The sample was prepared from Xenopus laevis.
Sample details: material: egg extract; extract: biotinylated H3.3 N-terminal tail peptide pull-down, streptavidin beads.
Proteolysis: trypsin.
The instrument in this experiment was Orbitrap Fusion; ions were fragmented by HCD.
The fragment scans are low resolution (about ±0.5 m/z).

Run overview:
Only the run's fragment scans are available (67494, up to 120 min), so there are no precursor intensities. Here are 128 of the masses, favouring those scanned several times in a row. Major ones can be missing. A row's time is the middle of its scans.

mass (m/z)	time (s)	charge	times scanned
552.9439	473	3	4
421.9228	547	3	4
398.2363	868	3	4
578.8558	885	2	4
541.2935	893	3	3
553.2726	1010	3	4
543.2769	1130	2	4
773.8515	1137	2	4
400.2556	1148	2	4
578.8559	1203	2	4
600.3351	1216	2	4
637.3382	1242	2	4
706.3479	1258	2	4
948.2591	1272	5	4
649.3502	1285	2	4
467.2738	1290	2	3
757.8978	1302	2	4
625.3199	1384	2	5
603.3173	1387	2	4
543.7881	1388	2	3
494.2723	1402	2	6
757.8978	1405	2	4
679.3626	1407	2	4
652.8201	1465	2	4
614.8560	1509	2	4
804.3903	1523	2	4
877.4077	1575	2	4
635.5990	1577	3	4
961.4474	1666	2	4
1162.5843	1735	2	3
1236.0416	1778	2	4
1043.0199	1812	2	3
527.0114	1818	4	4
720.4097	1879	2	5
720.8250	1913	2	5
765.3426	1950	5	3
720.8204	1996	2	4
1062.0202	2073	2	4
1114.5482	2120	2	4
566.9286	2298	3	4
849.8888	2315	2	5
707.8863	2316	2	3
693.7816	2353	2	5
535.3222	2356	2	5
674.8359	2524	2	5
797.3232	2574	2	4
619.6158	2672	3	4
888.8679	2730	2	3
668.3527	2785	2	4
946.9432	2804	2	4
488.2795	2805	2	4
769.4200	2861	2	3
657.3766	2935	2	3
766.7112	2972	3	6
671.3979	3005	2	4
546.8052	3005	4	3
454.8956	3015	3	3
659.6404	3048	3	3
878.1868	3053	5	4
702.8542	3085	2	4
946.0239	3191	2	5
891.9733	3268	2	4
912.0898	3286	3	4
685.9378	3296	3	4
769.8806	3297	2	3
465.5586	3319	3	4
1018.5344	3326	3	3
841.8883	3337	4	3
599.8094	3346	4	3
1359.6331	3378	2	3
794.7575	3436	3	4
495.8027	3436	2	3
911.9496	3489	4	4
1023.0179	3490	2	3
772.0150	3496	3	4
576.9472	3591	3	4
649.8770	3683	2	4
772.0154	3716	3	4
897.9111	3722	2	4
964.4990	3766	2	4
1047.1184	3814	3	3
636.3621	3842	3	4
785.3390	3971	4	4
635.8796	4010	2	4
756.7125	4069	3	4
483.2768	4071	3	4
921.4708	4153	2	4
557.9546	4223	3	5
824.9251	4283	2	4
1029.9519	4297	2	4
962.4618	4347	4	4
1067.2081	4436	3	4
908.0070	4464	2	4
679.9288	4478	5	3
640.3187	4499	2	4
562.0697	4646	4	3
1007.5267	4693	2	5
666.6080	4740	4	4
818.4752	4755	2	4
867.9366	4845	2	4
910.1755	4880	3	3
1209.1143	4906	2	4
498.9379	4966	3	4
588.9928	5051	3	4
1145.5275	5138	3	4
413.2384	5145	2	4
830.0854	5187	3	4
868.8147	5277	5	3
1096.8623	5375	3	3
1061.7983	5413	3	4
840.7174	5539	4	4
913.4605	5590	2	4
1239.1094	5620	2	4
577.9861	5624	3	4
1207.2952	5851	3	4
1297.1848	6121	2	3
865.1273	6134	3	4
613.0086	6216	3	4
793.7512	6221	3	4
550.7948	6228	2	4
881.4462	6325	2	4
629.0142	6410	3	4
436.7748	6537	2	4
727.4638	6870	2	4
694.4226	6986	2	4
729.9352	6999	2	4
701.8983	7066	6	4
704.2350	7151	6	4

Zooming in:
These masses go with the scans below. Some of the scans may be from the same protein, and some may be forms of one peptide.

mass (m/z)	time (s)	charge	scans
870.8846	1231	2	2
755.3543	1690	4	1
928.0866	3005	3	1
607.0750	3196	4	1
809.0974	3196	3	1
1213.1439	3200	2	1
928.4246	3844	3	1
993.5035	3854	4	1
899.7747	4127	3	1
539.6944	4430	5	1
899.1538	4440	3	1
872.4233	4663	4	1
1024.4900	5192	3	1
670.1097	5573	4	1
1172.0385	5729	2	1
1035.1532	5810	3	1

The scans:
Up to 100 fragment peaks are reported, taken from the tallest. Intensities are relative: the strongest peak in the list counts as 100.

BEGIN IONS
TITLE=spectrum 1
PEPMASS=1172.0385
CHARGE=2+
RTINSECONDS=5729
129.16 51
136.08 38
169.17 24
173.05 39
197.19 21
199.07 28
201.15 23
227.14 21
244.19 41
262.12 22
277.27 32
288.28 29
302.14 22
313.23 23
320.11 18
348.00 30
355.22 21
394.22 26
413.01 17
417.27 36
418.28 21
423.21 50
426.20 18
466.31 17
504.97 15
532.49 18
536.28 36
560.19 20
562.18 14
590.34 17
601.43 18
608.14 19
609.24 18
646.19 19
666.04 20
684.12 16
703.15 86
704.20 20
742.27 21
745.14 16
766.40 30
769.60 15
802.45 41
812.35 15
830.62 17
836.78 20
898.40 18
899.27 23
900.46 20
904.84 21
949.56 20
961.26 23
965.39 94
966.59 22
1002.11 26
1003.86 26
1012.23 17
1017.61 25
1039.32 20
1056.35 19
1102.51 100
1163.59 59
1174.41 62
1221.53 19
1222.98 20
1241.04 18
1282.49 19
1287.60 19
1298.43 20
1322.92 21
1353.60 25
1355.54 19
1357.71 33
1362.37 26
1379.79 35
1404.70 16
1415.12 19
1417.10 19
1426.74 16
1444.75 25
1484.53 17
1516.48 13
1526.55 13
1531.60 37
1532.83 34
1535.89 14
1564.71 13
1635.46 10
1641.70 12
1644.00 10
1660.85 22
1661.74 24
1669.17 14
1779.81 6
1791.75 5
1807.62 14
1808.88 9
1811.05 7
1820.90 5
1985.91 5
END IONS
Plausible peptides: {"DGFCLFESSAIAHYVGNDELR": 0.99}
Source protein: Elongation factor 1-gamma-A (eef1g-a, P26642)
Annotated peaks:
| m/z | ion |
|---|---|
| 136.08 | Imm-Y |
| 173.05 | b2 |
| 288.28 | y2 |
| 302.14 | b3-H2O |
| 320.11 | b3 |
| 417.27 | y3 |
| 423.21 | b4 |
| 536.28 | b5 |
| 646.19 | y5 |
| 766.40 | y14^2 |
| 802.45 | y7 |
| 812.35 | b7 |
| 899.27 | b8 |
| 961.26 | y17^2 |
| 965.39 | y8 |
| 1102.51 | y9 |
| 1357.71 | y12 |
| 1426.74 | y13-H2O |
| 1444.75 | y13 |
| 1531.60 | y14 |
| 1660.85 | y15 |
| 1661.74 | y15 M+1 |

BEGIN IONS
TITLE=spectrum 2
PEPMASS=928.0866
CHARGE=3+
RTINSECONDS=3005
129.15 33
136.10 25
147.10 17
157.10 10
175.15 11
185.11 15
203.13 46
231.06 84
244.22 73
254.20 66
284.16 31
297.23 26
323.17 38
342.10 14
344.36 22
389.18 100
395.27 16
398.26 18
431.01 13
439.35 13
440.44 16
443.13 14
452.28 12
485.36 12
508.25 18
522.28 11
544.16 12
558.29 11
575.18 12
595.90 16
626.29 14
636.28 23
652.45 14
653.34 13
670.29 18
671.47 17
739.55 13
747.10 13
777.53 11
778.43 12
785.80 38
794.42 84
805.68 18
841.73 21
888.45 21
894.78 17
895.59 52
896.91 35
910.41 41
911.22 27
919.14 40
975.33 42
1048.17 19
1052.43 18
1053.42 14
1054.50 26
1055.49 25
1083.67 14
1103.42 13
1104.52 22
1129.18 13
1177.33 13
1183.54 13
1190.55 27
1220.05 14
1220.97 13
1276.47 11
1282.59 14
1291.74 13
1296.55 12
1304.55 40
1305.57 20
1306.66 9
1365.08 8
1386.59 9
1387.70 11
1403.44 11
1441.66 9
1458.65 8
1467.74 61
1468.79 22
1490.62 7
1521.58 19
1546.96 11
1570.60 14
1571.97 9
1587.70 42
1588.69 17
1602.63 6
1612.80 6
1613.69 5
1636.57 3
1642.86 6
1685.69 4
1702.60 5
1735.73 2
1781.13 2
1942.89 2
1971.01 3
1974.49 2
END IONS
Plausible peptides: {"TEISGSLSASFDPSVNSQSNTEMEHK": 0.99}
Source protein: General vesicular transport factor p115 (uso1.L, A0A1L8HV92)
Annotated peaks:
| m/z | ion |
|---|---|
| 129.15 | y1-H2O |
| 147.10 | y1 |
| 203.13 | a2 |
| 231.06 | b2 |
| 284.16 | y2 |
| 395.27 | y3-H2O |
| 544.16 | y4 |
| 575.18 | b6 |
| 595.90 | y10^2 |
| 670.29 | b7-H2O or y18^3 |
| 794.42 | y14^2 |
| 888.45 | y7 |
| 895.59 | b18-H2O^2 |
| 975.33 | y8 |
| 1048.17 | y19^2 |
| 1103.42 | y9 |
| 1104.52 | y20^2 |
| 1190.55 | y10 |
| 1220.05 | y23^2 |
| 1276.47 | y24^2 |
| 1304.55 | y11 |
| 1305.57 | y11 M+1 |
| 1386.59 | y12-NH3 |
| 1490.62 | y13 |
| 1587.70 | y14 |
| 1588.69 | y14 M+1 |
| 1685.69 | y15-NH3 |
| 1702.60 | y15 |

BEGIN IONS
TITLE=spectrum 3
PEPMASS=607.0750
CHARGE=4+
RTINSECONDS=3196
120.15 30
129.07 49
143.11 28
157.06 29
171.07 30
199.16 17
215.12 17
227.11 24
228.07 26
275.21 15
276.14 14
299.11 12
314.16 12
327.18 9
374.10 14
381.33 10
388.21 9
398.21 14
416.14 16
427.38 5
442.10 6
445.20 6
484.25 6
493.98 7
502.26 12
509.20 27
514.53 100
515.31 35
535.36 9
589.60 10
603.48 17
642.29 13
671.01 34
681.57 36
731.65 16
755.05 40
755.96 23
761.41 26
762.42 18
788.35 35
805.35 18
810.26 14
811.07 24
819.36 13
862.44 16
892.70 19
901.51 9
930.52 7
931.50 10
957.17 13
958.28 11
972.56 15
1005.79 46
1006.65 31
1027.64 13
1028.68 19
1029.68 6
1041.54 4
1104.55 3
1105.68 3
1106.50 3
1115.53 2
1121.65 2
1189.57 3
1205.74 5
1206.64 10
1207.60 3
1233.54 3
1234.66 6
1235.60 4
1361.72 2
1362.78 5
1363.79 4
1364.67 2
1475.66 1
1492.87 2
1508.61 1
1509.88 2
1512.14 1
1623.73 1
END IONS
Plausible peptides: {"VASSAPEFQFGVTNKTPEFLKK": 0.99}
Source protein: Elongation factor 1-gamma-A (eef1g-a, P26642)
Annotated peaks:
| m/z | ion |
|---|---|
| 120.15 | Imm-F |
| 129.07 | y1-H2O |
| 143.11 | a2 |
| 171.07 | b2 |
| 275.21 | y2 |
| 327.18 | b4-H2O |
| 381.33 | y6^2 |
| 388.21 | y3 |
| 398.21 | b5-H2O |
| 416.14 | b5 |
| 535.36 | y4 |
| 603.48 | y10^2 |
| 642.29 | b7 |
| 671.01 | y17^3 |
| 681.57 | y12^2 |
| 755.05 | y13^2 |
| 761.41 | y6 |
| 819.36 | y14^2 |
| 862.44 | y7 |
| 892.70 | y15^2 |
| 957.17 | y16^2 |
| 972.56 | y8-H2O |
| 1005.79 | y17^2 |
| 1041.54 | y18^2 |
| 1121.65 | b11 |
| 1205.74 | y10 |
| 1361.72 | y12 |

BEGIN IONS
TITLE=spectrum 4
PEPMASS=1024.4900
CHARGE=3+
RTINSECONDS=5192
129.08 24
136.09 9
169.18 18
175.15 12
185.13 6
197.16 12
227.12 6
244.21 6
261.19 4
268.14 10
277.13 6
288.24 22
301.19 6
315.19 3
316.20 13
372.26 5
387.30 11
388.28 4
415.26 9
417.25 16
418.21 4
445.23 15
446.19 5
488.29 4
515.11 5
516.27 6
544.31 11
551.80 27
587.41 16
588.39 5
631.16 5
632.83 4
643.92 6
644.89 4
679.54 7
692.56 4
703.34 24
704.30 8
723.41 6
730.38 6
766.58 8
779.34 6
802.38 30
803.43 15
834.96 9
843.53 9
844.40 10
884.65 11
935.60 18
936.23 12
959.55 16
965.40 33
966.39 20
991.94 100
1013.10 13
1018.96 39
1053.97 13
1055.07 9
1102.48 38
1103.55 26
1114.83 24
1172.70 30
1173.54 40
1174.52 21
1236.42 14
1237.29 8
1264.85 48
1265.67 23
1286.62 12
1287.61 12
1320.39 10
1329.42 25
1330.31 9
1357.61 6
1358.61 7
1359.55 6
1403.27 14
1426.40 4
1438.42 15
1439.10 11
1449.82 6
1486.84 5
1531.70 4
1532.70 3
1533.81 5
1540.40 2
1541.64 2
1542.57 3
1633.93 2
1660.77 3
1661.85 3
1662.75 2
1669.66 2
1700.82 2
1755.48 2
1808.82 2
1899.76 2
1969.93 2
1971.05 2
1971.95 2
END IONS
Compared with scan 1, the neutral mass is about 728.39 Da heavier. The peaks in common include scan 1's y3, y7, y8, y9, y12, y14, y14^2 and y15.
Plausible peptides: {"VPAFEGKDGFCLFESSAIAHYVGNDELR": 0.99}
Source protein: Elongation factor 1-gamma-A (eef1g-a, P26642)
Annotated peaks:
| m/z | ion |
|---|---|
| 136.09 | Imm-Y |
| 169.18 | a2 |
| 175.15 | y1 |
| 197.16 | b2 |
| 268.14 | b3 |
| 288.24 | y2 |
| 301.19 | b6^2 |
| 387.30 | a4 |
| 415.26 | b4 |
| 417.25 | y3 |
| 418.21 | y3 M+1 |
| 544.31 | b5 |
| 551.80 | y9^2 |
| 587.41 | y10^2 |
| 632.83 | b12^2 |
| 643.92 | y11^2 |
| 679.54 | y12^2 |
| 703.34 | y6 |
| 704.30 | y6 M+1 |
| 766.58 | y14^2 |
| 802.38 | y7 |
| 803.43 | y7 M+1 |
| 843.53 | y23^3 |
| 844.40 | b8 |
| 935.60 | y25^3 |
| 965.40 | y8 |
| 966.39 | y8 M+1 |
| 991.94 | y27^3 |
| 1053.97 | b20^2 |
| 1102.48 | y9 |
| 1103.55 | y9 M+1 |
| 1114.83 | y20^2 |
| 1173.54 | y10 |
| 1174.52 | y10 M+1 |
| 1236.42 | y22^2 |
| 1264.85 | y23^2 |
| 1286.62 | y11 |
| 1329.42 | y24^2 |
| 1357.61 | y12 |
| 1358.61 | y12 M+1 |
| 1438.42 | y26^2 |
| 1486.84 | y27^2 |
| 1531.70 | y14 |
| 1532.70 | y14 M+1 |
| 1660.77 | y15 |
| 1661.85 | y15 M+1 |
| 1969.93 | b19 |
| 1971.05 | b19 M+1 |

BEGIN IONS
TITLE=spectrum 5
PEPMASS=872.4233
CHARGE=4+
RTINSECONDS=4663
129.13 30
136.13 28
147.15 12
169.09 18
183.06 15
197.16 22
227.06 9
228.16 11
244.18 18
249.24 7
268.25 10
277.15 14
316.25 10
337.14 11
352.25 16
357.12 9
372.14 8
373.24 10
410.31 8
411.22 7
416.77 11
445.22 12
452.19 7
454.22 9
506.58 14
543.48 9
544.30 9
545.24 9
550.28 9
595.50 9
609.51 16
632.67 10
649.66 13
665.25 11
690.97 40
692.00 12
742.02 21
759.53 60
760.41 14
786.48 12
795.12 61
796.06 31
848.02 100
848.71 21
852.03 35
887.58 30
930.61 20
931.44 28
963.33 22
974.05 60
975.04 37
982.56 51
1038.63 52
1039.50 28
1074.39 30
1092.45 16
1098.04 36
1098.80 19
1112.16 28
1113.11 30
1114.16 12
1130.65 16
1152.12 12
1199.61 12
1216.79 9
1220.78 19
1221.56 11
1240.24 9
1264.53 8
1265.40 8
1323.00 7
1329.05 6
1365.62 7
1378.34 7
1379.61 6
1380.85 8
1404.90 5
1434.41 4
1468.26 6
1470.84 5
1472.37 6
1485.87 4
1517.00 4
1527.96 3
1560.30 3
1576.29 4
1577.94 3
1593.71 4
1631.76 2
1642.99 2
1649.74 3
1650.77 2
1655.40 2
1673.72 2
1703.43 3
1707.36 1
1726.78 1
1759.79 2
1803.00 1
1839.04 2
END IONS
Compared with scan 4, the neutral mass is about 415.22 Da heavier. Shared peaks include scan 4's b2, b3, b5 and b12^2. Moved by the same mass, divided by the ion's charge: scan 4's y8 to 1380.85 (y12 here), y9^2 to 759.53 (y13^2 here), y10^2 to 795.12 (y14^2 here), y14^2 to 974.05 (y18^2 here), y23^2 to 1472.37 (y27^2 here).
Plausible peptides: {"VPAFEGKDGFCLFESSAIAHYVGNDELRGTTR": 0.99}
Source protein: Elongation factor 1-gamma-A (eef1g-a, P26642)
Annotated peaks:
| m/z | ion |
|---|---|
| 136.13 | Imm-Y |
| 169.09 | a2 |
| 197.16 | b2 |
| 268.25 | b3 |
| 352.25 | y6^2 |
| 416.77 | y7^2 |
| 544.30 | b5 |
| 609.51 | y11^2 |
| 632.67 | b12^2 |
| 690.97 | y12^2 |
| 742.02 | y20^3 |
| 759.53 | y13^2 |
| 795.12 | y14^2 |
| 930.61 | y17^2 |
| 974.05 | y18^2 |
| 1038.63 | y19^2 |
| 1112.16 | y20^2 |
| 1199.61 | y11-H2O |
| 1264.53 | b12 |
| 1265.40 | b12 M+1 |
| 1379.61 | y25^2 |
| 1380.85 | y12 |
| 1472.37 | y27^2 |

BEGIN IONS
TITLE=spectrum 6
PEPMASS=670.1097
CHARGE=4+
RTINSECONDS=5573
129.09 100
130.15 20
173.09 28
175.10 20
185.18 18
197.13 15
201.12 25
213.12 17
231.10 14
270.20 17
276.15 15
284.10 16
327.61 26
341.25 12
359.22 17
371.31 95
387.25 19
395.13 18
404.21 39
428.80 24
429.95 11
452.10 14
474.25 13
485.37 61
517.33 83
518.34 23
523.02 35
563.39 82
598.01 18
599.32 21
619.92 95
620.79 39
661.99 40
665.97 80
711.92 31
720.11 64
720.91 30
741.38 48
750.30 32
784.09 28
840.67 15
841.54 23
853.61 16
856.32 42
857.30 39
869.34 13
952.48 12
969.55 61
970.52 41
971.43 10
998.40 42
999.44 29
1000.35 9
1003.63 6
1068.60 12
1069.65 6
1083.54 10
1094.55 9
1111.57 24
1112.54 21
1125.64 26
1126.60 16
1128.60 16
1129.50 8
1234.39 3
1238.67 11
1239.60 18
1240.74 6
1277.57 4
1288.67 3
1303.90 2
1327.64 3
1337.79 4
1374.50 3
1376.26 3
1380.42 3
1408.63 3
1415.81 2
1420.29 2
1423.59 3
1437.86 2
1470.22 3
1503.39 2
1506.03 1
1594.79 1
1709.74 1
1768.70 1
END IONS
Plausible peptides: {"[-17.0265]-QATEQAKEEIKTVLGVLDSHLQTR": 0.99}
Source protein: a variant or close relative of Elongation factor 1-gamma-A (eef1g-a, P26642)
Annotated peaks:
| m/z | ion |
|---|---|
| 175.10 | y1 |
| 276.15 | y2 |
| 284.10 | b3 |
| 327.61 | y5^2 |
| 387.25 | y3-NH3 |
| 395.13 | b4-H2O |
| 404.21 | y3 |
| 428.80 | y7^2 |
| 485.37 | y8^2 |
| 517.33 | y4 |
| 518.34 | y4 M+1 |
| 523.02 | y14^3 |
| 563.39 | y10^2 |
| 619.92 | y11^2 |
| 661.99 | b12-H2O^2 |
| 665.97 | prec-H2O^4 |
| 720.11 | y13^2 |
| 741.38 | y6 |
| 784.09 | y14^2 |
| 840.67 | y15^2 |
| 856.32 | y7 |
| 869.34 | b8 |
| 952.48 | y8-NH3 |
| 969.55 | y8 or y17^2 |
| 998.40 | b9 |
| 999.44 | b9 M+1 |
| 1003.63 | b19-H2O^2 |
| 1068.60 | y9 |
| 1069.65 | y9 M+1 |
| 1083.54 | a10 |
| 1094.55 | b10-NH3 |
| 1111.57 | b10 |
| 1112.54 | b10 M+1 |
| 1125.64 | y10 |
| 1126.60 | y10 M+1 |
| 1128.60 | b21-H2O^2 |
| 1238.67 | y11 |
| 1239.60 | b11 |
| 1240.74 | b11 M+1 |
| 1337.79 | y12 |

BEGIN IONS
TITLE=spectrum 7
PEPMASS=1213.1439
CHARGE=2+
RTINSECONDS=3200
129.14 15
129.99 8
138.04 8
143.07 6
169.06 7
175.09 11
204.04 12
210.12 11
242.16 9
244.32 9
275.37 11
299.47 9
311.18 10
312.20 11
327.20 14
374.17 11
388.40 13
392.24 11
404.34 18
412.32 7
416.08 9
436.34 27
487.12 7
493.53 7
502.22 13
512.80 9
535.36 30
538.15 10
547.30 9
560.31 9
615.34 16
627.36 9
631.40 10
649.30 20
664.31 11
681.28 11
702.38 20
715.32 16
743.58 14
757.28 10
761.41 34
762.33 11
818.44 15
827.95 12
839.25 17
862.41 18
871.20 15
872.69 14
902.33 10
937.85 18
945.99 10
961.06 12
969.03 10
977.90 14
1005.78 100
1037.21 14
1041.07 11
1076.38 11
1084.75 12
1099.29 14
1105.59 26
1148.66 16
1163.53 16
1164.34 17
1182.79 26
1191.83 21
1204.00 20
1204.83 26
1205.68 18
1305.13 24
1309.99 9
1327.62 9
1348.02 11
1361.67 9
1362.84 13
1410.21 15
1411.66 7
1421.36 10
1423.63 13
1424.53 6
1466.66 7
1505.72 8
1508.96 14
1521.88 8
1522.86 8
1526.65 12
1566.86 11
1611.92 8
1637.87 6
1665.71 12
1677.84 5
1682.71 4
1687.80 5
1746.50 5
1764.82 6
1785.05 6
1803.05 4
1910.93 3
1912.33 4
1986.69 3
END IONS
The same neutral mass as scan 3, at another charge and at about the same time. Shared peaks include scan 3's y3, y4, y6, y7, y10, y12, y17^2 and y18^2.
Plausible peptides: {"VASSAPEFQFGVTNKTPEFLKK": 0.99}
Source protein: Elongation factor 1-gamma-A (eef1g-a, P26642)
Annotated peaks:
| m/z | ion |
|---|---|
| 129.14 | y1-H2O |
| 143.07 | a2 |
| 327.20 | b4-H2O |
| 388.40 | y3 |
| 416.08 | b5 |
| 535.36 | y4 |
| 664.31 | y5 |
| 761.41 | y6 |
| 762.33 | y6 M+1 |
| 862.41 | y7 |
| 945.99 | b18^2 |
| 1005.78 | y17^2 |
| 1041.07 | y18^2 |
| 1084.75 | y19^2 |
| 1163.53 | y21^2 |
| 1204.00 | prec-H2O^2 |
| 1205.68 | y10 |
| 1361.67 | y12 |
| 1508.96 | y13 |

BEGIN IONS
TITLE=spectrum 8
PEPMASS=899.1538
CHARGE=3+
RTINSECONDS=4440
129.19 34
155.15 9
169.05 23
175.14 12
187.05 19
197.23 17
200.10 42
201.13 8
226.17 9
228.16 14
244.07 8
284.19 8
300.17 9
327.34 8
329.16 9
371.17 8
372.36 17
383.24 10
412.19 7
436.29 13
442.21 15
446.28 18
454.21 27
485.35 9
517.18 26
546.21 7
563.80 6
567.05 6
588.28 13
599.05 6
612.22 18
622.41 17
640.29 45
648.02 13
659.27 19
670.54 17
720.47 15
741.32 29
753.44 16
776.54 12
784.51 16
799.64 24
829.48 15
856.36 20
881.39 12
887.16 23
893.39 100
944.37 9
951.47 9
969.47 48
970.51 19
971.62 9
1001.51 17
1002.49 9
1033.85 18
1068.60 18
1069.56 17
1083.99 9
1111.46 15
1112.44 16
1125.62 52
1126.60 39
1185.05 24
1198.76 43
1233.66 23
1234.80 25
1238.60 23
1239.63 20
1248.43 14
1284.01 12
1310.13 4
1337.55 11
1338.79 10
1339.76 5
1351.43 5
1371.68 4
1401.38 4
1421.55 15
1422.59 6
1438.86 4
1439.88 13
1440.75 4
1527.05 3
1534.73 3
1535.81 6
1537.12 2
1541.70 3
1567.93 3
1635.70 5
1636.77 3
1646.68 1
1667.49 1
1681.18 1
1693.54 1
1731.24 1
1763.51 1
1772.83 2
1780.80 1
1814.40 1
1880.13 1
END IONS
Plausible peptides: {"QATEQAKEEIKTVLGVLDSHLQTR as its M+1 isotope": 0.98}
Source protein: a variant or close relative of Elongation factor 1-gamma-A (eef1g-a, P26642)
Annotated peaks:
| m/z | ion |
|---|---|
| 175.14 | y1 |
| 200.10 | b2 |
| 284.19 | b3-NH3 |
| 371.17 | y6^2 |
| 412.19 | b4-H2O |
| 485.35 | y8^2 |
| 517.18 | y4 |
| 612.22 | b6-NH3 |
| 741.32 | y6 |
| 776.54 | b14-H2O^2 |
| 856.36 | y7 |
| 951.47 | y8-H2O |
| 969.47 | y8 |
| 970.51 | y8 M+1 |
| 1033.85 | y18^2 |
| 1068.60 | y9 |
| 1111.46 | b10-NH3 |
| 1125.62 | y10 |
| 1126.60 | y10 M+1 |
| 1238.60 | y11 |
| 1239.63 | y11 M+1 |
| 1248.43 | y22^2 |
| 1284.01 | y23^2 |
| 1337.55 | y12 |
| 1438.86 | y13 |

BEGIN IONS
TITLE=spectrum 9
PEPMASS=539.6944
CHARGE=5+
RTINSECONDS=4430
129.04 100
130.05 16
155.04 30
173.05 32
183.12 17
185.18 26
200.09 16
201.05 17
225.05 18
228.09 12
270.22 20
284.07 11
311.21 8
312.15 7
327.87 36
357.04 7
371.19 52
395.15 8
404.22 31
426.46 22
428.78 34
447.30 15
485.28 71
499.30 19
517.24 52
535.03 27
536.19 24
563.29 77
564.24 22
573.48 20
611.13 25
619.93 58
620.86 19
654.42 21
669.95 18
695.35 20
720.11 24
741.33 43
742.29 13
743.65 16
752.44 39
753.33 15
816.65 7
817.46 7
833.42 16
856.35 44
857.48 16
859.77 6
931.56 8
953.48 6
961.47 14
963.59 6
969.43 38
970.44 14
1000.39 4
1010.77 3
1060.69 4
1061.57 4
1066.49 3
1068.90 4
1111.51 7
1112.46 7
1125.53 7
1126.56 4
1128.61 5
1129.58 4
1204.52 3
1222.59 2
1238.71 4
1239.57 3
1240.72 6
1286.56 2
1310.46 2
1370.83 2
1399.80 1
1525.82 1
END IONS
Compared with scan 6, this peptide measures about 17.03 Da heavier. The peaks in common include that scan's y6, y7, y7^2, y8^2, y10, y10^2, y11 and y11^2. Shifted by that mass: that scan's b10 to 1128.61.
Plausible peptides: {"QATEQAKEEIKTVLGVLDSHLQTR": 0.99}
Source protein: a variant or close relative of Elongation factor 1-gamma-A (eef1g-a, P26642)
Annotated peaks:
| m/z | ion |
|---|---|
| 200.09 | b2 |
| 284.07 | b3-NH3 |
| 327.87 | y5^2 |
| 371.19 | y6^2 |
| 404.22 | y3 |
| 428.78 | y7^2 |
| 485.28 | y8^2 |
| 499.30 | y4-H2O or b9-H2O^2 |
| 517.24 | y4 |
| 535.03 | y9^2 |
| 563.29 | y10^2 |
| 611.13 | b6-H2O |
| 619.93 | y11^2 |
| 654.42 | y5 |
| 720.11 | y13^2 or b13-H2O^2 |
| 741.33 | y6 |
| 742.29 | y6 M+1 |
| 856.35 | y7 |
| 857.48 | y7 M+1 |
| 969.43 | y8 |
| 970.44 | y8 M+1 |
| 1068.90 | y19^2 |
| 1111.51 | b10-NH3 |
| 1125.53 | y10 |
| 1126.56 | y10 M+1 |
| 1128.61 | b10 |
| 1129.58 | b10 M+1 |
| 1238.71 | y11 |

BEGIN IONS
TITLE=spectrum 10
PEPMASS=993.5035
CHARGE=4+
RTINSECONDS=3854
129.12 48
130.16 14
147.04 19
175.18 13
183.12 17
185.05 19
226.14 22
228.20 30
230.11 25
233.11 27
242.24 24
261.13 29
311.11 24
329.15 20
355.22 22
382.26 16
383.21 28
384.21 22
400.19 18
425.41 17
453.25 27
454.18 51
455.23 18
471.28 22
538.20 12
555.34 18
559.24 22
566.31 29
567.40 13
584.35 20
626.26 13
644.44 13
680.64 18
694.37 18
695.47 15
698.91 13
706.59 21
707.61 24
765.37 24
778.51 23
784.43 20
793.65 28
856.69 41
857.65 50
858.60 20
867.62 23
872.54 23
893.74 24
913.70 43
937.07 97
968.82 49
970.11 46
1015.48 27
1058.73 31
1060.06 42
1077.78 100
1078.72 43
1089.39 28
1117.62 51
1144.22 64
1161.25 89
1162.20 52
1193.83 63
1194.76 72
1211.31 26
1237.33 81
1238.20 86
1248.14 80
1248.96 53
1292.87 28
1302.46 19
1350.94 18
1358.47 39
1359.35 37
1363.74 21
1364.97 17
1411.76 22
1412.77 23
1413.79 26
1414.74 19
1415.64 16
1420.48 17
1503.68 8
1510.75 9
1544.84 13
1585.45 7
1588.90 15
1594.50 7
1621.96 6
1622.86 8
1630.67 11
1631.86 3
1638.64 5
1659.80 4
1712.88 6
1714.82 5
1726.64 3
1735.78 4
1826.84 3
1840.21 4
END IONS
Plausible peptides: {"QTVAALQATNEQN[+0.9840]QSTMSLQLGQIQQHKDQYNLLK": 0.35, "QTVAALQATN[+0.9840]EQNQSTMSLQLGQIQQHKDQYNLLK": 0.25, "QTVAALQATNEQNQ[+0.9840]STMSLQLGQIQQHKDQYNLLK": 0.15, "QTVAALQATNEQ[+0.9840]NQSTMSLQLGQIQQHKDQYNLLK": 0.15}
Localization is not certain.
Source protein: General vesicular transport factor p115 (uso1.L, A0A1L8HV92)
Annotated peaks under the best match:
| m/z | ion |
|---|---|
| 129.12 | y1-H2O |
| 147.04 | y1 |
| 230.11 | b2 |
| 242.24 | y2-H2O |
| 311.11 | b3-H2O |
| 329.15 | b3 |
| 355.22 | y3-H2O |
| 382.26 | b4-H2O |
| 383.21 | b4-NH3 |
| 400.19 | b4 |
| 453.25 | b5-H2O |
| 454.18 | b5-NH3 |
| 455.23 | b5-NH3 M+1 |
| 471.28 | b5 |
| 566.31 | b6-H2O |
| 567.40 | b6-H2O M+1 |
| 584.35 | b6 |
| 694.37 | b7-H2O |
| 765.37 | b8-H2O |
| 778.51 | y6 |
| 913.70 | y15^2 |
| 1077.78 | y18^2 |
| 1193.83 | y20^2 |
| 1237.33 | y21^2 |
| 1238.20 | b33^3 |
| 1248.14 | y33^3 |
| 1358.47 | y23^2 |
| 1413.79 | y24-H2O^2 |
| 1510.75 | y12-NH3 |
| 1630.67 | y28^2 |
| 1712.88 | y14 |

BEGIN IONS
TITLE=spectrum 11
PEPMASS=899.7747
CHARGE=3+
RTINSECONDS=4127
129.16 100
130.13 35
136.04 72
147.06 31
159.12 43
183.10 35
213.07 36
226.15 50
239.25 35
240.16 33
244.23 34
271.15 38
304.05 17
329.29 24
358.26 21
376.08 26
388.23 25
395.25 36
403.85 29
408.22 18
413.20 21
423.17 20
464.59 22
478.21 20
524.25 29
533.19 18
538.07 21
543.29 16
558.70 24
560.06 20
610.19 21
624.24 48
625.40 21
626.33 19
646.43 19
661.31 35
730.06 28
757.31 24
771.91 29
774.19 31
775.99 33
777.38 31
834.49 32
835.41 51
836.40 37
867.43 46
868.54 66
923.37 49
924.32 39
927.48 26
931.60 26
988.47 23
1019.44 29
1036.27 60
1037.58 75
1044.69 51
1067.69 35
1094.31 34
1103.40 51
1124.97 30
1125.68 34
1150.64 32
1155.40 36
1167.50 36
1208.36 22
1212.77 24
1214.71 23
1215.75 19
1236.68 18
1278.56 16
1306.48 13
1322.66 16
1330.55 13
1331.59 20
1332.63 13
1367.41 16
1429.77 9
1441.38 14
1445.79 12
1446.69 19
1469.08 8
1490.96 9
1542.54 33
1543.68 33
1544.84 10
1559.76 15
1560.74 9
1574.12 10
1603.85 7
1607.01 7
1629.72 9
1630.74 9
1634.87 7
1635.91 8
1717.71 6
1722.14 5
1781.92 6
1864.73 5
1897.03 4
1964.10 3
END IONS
Plausible peptides: {"AAQKPQPIFSSPDYMLFDHEFTK": 0.99}
Source protein: General vesicular transport factor p115 (uso1.L, A0A1L8HV92)
Annotated peaks:
| m/z | ion |
|---|---|
| 129.16 | y1-H2O |
| 136.04 | Imm-Y |
| 147.06 | y1 |
| 271.15 | b3 |
| 395.25 | y3 |
| 478.21 | b5-H2O |
| 524.25 | y4 |
| 624.24 | b6 |
| 625.40 | b6 M+1 |
| 661.31 | y5 |
| 757.31 | b14-NH3^2 or b14-H2O^2 |
| 771.91 | y12^2 |
| 834.49 | b8 |
| 923.37 | y7 |
| 1019.44 | y8-NH3 or b18^2 |
| 1036.27 | y8 |
| 1037.58 | y17^2 |
| 1155.40 | b11 |
| 1167.50 | y9 |
| 1278.56 | y21^2 |
| 1330.55 | y10 |
| 1445.79 | y11 |
| 1542.54 | y12 |
| 1543.68 | y12 M+1 |
| 1629.72 | y13 |
| 1630.74 | y13 M+1 |

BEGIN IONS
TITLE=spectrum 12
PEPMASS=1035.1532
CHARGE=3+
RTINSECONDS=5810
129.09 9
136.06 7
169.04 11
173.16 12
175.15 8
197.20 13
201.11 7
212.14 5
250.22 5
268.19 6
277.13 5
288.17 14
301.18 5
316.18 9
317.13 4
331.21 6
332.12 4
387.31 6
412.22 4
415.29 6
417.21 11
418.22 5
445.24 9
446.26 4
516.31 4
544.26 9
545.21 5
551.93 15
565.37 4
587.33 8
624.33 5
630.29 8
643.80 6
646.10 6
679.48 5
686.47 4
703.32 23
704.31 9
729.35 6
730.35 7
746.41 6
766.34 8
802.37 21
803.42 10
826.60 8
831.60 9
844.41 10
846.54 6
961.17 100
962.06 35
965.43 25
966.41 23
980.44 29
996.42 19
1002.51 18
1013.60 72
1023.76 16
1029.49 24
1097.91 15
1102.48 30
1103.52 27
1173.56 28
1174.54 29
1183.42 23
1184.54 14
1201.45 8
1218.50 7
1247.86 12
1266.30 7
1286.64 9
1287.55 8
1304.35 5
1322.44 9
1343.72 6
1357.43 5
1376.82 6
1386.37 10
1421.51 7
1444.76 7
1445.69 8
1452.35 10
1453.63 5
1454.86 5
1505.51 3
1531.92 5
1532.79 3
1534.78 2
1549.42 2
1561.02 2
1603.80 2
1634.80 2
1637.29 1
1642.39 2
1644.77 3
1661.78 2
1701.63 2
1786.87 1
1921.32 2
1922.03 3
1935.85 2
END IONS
Relative to scan 4, this peptide measures about 31.99 Da heavier. The peaks in common include scan 4's y9, y9^2, y10, y10^2, y11, y11^2, y12^2 and y14^2.
Plausible peptides: {"VPAFEGKDGFC[+31.9898]LFESSAIAHYVGNDELR": 0.85}
Source protein: Elongation factor 1-gamma-A (eef1g-a, P26642)
Annotated peaks:
| m/z | ion |
|---|---|
| 136.06 | Imm-Y |
| 169.04 | a2 |
| 175.15 | y1 |
| 197.20 | b2 |
| 250.22 | b3-H2O |
| 268.19 | b3 |
| 288.17 | y2 |
| 415.29 | b4 |
| 417.21 | y3 |
| 544.26 | b5 |
| 551.93 | y9^2 |
| 587.33 | y10^2 |
| 643.80 | y11^2 |
| 679.48 | y12^2 |
| 703.32 | y6 |
| 704.31 | y6 M+1 |
| 729.35 | b7 |
| 766.34 | y14^2 |
| 802.37 | y7 |
| 803.42 | y7 M+1 |
| 844.41 | b8 |
| 961.17 | y17^2 |
| 965.43 | y8 |
| 1029.49 | prec-H2O^3 |
| 1102.48 | y9 |
| 1173.56 | y10 |
| 1183.42 | b11 |
| 1184.54 | b11 M+1 |
| 1201.45 | b22^2 |
| 1286.64 | y11 |
| 1287.55 | y11 M+1 |
| 1444.76 | y13 |

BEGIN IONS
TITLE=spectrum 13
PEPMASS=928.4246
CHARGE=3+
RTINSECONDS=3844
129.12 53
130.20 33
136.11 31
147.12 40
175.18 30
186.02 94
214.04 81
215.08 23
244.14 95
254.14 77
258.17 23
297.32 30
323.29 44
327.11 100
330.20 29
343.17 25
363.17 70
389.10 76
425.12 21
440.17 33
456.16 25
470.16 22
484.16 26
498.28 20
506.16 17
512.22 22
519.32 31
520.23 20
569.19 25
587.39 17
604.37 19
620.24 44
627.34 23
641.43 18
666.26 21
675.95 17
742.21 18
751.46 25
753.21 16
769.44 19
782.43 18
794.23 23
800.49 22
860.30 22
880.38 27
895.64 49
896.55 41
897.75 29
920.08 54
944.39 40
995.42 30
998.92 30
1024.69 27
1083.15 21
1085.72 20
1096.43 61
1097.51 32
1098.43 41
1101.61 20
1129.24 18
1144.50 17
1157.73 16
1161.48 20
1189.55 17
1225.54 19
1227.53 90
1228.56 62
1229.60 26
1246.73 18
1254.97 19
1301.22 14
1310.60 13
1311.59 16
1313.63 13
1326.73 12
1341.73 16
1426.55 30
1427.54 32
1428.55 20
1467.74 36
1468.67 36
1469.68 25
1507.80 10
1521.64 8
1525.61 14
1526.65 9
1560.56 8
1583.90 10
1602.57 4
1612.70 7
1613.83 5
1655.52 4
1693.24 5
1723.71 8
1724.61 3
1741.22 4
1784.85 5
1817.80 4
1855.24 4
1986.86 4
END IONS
Plausible peptides: {"NVLIESMQQSQVDSQTDEMTGVSEK": 0.99}
Source protein: General vesicular transport factor p115 (uso1.L, A0A1L8HV92)
Annotated peaks:
| m/z | ion |
|---|---|
| 129.12 | y1-H2O |
| 147.12 | y1 |
| 186.02 | a2 |
| 214.04 | b2 |
| 258.17 | y2-H2O |
| 327.11 | b3 |
| 363.17 | y3 |
| 440.17 | b4 |
| 498.28 | y9^2 |
| 519.32 | y5 |
| 569.19 | b5 |
| 620.24 | y6 |
| 880.38 | y8 |
| 995.42 | y9 |
| 998.92 | y18^2 |
| 1096.43 | y10 |
| 1097.51 | y10 M+1 |
| 1161.48 | b21^2 |
| 1254.97 | b23^2 |
| 1311.59 | y12 |
| 1426.55 | y13 |
| 1427.54 | y13 M+1 |
| 1525.61 | y14 |
| 1526.65 | y14 M+1 |
| 1723.71 | y16-NH3 |
| 1724.61 | y16-NH3 M+1 |

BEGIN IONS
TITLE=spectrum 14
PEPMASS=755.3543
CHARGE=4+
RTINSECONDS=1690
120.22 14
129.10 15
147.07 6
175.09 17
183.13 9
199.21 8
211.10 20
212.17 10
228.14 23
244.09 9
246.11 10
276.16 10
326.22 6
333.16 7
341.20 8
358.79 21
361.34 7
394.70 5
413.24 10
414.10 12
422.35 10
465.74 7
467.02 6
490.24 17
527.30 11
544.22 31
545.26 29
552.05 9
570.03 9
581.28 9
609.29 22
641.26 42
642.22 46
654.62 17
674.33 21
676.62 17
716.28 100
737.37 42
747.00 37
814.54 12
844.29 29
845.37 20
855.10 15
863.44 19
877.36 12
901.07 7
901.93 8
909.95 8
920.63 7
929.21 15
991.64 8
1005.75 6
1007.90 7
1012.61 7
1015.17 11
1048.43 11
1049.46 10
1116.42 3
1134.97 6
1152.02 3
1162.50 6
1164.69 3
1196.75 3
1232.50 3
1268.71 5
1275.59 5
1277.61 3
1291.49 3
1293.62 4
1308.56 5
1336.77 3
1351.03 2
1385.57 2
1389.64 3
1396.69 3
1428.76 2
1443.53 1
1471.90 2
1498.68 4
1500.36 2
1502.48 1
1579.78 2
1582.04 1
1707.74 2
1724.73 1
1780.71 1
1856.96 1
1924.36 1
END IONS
Plausible peptides: {"VQLGKDNHSSQNSTTQMNGFQPEEVSR": 0.99}
Source protein: General vesicular transport factor p115 (uso1.L, A0A1L8HV92)
Annotated peaks:
| m/z | ion |
|---|---|
| 120.22 | Imm-F |
| 175.09 | y1 |
| 211.10 | b2-NH3 |
| 228.14 | b2 |
| 244.09 | y2-H2O |
| 246.11 | y4^2 |
| 341.20 | b3 |
| 358.79 | y6^2 |
| 361.34 | y3 |
| 490.24 | y4 |
| 641.26 | b6 |
| 654.62 | b12^2 |
| 676.62 | b19^3 |
| 716.28 | y6 |
| 737.37 | b7-H2O |
| 844.29 | y7 |
| 845.37 | y7 M+1 |
| 863.44 | b16^2 |
| 929.21 | b17^2 |
| 1048.43 | y9 |
| 1152.02 | b21^2 |
| 1162.50 | y10 |
| 1275.59 | y11-H2O |
| 1291.49 | b12-NH3 |
| 1293.62 | y11 |
| 1308.56 | b12 |

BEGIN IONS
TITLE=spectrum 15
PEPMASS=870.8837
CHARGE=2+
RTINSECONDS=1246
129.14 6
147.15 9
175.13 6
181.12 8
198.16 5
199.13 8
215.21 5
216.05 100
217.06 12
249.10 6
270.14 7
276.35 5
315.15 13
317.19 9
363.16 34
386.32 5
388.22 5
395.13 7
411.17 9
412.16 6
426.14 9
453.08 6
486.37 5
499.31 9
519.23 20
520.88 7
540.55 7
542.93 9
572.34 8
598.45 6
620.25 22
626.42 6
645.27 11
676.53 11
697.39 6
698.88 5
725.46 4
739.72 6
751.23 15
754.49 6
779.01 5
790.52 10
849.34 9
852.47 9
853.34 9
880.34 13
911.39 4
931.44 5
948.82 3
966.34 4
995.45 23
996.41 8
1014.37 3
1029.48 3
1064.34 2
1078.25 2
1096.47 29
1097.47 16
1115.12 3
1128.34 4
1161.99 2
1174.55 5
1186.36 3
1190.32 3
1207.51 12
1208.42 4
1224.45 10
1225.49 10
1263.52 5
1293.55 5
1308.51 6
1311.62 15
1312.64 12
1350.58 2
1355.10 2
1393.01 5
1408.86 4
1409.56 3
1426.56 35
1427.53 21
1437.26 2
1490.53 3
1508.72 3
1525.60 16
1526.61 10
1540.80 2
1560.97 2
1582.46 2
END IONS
Relative to scan 13, the neutral mass is about 1042.50 Da lighter. Recurring here: that scan's y5, y6, y8, y9, y10, y12, y13 and y14.
Plausible peptides: {"SQVDSQTDEMTGVSEK": 0.99}
Source protein: General vesicular transport factor p115 (uso1.L, A0A1L8HV92)
Annotated peaks:
| m/z | ion |
|---|---|
| 129.14 | y1-H2O |
| 147.15 | y1 |
| 198.16 | b2-H2O |
| 199.13 | b2-NH3 |
| 216.05 | b2 |
| 315.15 | b3 |
| 363.16 | y3 |
| 499.31 | b5-H2O |
| 519.23 | y5 |
| 620.25 | y6 |
| 645.27 | b6 |
| 751.23 | y7 |
| 880.34 | y8 |
| 995.45 | y9 |
| 996.41 | y9 M+1 |
| 1096.47 | y10 |
| 1097.47 | y10 M+1 |
| 1207.51 | y11-NH3 |
| 1208.42 | y11-NH3 M+1 |
| 1224.45 | y11 |
| 1293.55 | y12-H2O |
| 1311.62 | y12 |
| 1312.64 | y12 M+1 |
| 1350.58 | a13 |
| 1409.56 | y13-NH3 |
| 1426.56 | y13 |
| 1427.53 | y13 M+1 |
| 1525.60 | y14 |
| 1526.61 | y14 M+1 |

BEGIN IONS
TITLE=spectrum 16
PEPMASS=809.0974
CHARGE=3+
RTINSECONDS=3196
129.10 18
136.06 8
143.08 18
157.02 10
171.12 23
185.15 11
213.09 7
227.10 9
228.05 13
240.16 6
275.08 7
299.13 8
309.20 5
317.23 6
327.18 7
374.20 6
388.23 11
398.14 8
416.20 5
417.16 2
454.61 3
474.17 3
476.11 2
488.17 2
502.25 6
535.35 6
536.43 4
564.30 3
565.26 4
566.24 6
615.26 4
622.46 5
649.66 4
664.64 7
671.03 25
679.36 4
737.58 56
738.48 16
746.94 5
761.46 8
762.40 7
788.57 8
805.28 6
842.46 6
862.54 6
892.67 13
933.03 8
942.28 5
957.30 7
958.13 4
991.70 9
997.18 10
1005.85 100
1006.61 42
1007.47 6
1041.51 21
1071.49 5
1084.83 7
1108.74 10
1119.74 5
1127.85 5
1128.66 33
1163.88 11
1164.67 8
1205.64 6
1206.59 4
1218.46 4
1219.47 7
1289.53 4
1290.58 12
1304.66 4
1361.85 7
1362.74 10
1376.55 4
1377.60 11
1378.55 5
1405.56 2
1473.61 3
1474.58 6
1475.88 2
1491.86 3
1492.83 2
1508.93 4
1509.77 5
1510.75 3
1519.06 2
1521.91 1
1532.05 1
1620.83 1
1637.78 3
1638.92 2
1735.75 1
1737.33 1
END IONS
Same neutral mass as scan 3, at another charge and at about the same time. Shared peaks include that scan's y7, y10, y12, y15^2, y16^2, y17^2, y17^3 and y18^2.
Plausible peptides: {"VASSAPEFQFGVTNKTPEFLKK": 0.99}
Source protein: Elongation factor 1-gamma-A (eef1g-a, P26642)
Annotated peaks:
| m/z | ion |
|---|---|
| 129.10 | y1-H2O |
| 143.08 | a2 |
| 171.12 | b2 |
| 240.16 | b3-H2O |
| 275.08 | y2 |
| 327.18 | b4-H2O |
| 388.23 | y3 |
| 398.14 | b5-H2O |
| 416.20 | b5 |
| 535.35 | y4 |
| 671.03 | y17^3 |
| 761.46 | y6 |
| 862.54 | y7 |
| 892.67 | y15^2 |
| 957.30 | y16^2 |
| 1005.85 | y17^2 |
| 1041.51 | y18^2 |
| 1084.83 | y19^2 |
| 1163.88 | y21^2 |
| 1205.64 | y10 |
| 1206.59 | y10 M+1 |
| 1361.85 | y12 |
| 1491.86 | y13-NH3 |
| 1492.83 | y13-NH3 M+1 |
| 1508.93 | y13 |

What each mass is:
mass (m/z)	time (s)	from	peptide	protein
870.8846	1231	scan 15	SQVDSQTDEMTGVSEK	uso1.L
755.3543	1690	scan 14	VQLGKDNHSSQNSTTQMNGFQPEEVSR	uso1.L
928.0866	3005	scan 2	TEISGSLSASFDPSVNSQSNTEMEHK	uso1.L
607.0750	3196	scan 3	VASSAPEFQFGVTNKTPEFLKK	eef1g-a
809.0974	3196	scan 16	VASSAPEFQFGVTNKTPEFLKK	eef1g-a
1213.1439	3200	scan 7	VASSAPEFQFGVTNKTPEFLKK	eef1g-a
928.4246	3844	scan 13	NVLIESMQQSQVDSQTDEMTGVSEK	uso1.L
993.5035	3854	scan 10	QTVAALQATNEQN[+0.9840]QSTMSLQLGQIQQHKDQYNLLK (site uncertain)	uso1.L
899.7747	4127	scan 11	AAQKPQPIFSSPDYMLFDHEFTK	uso1.L
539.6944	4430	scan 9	QATEQAKEEIKTVLGVLDSHLQTR	a variant or close relative of eef1g-a
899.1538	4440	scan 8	QATEQAKEEIKTVLGVLDSHLQTR as its M+1 isotope	a variant or close relative of eef1g-a
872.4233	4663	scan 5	VPAFEGKDGFCLFESSAIAHYVGNDELRGTTR	eef1g-a
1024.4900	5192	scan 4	VPAFEGKDGFCLFESSAIAHYVGNDELR	eef1g-a
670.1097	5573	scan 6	[-17.0265]-QATEQAKEEIKTVLGVLDSHLQTR	a variant or close relative of eef1g-a
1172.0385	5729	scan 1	DGFCLFESSAIAHYVGNDELR	eef1g-a
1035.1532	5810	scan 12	VPAFEGKDGFC[+31.9898]LFESSAIAHYVGNDELR	eef1g-a

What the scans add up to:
- Scans 1, 3, 4, 5, 6, 7, 8, 9, 12 and 16: 5 peptides of Elongation factor 1-gamma-A (eef1g-a, P26642) or of its close relatives.
- Scans 2, 10, 11, 13, 14 and 15: 6 peptides of General vesicular transport factor p115 (uso1.L, A0A1L8HV92). These scans cover residues 602-624, 680-741, 764-788 and 824-849 of its 966 residues.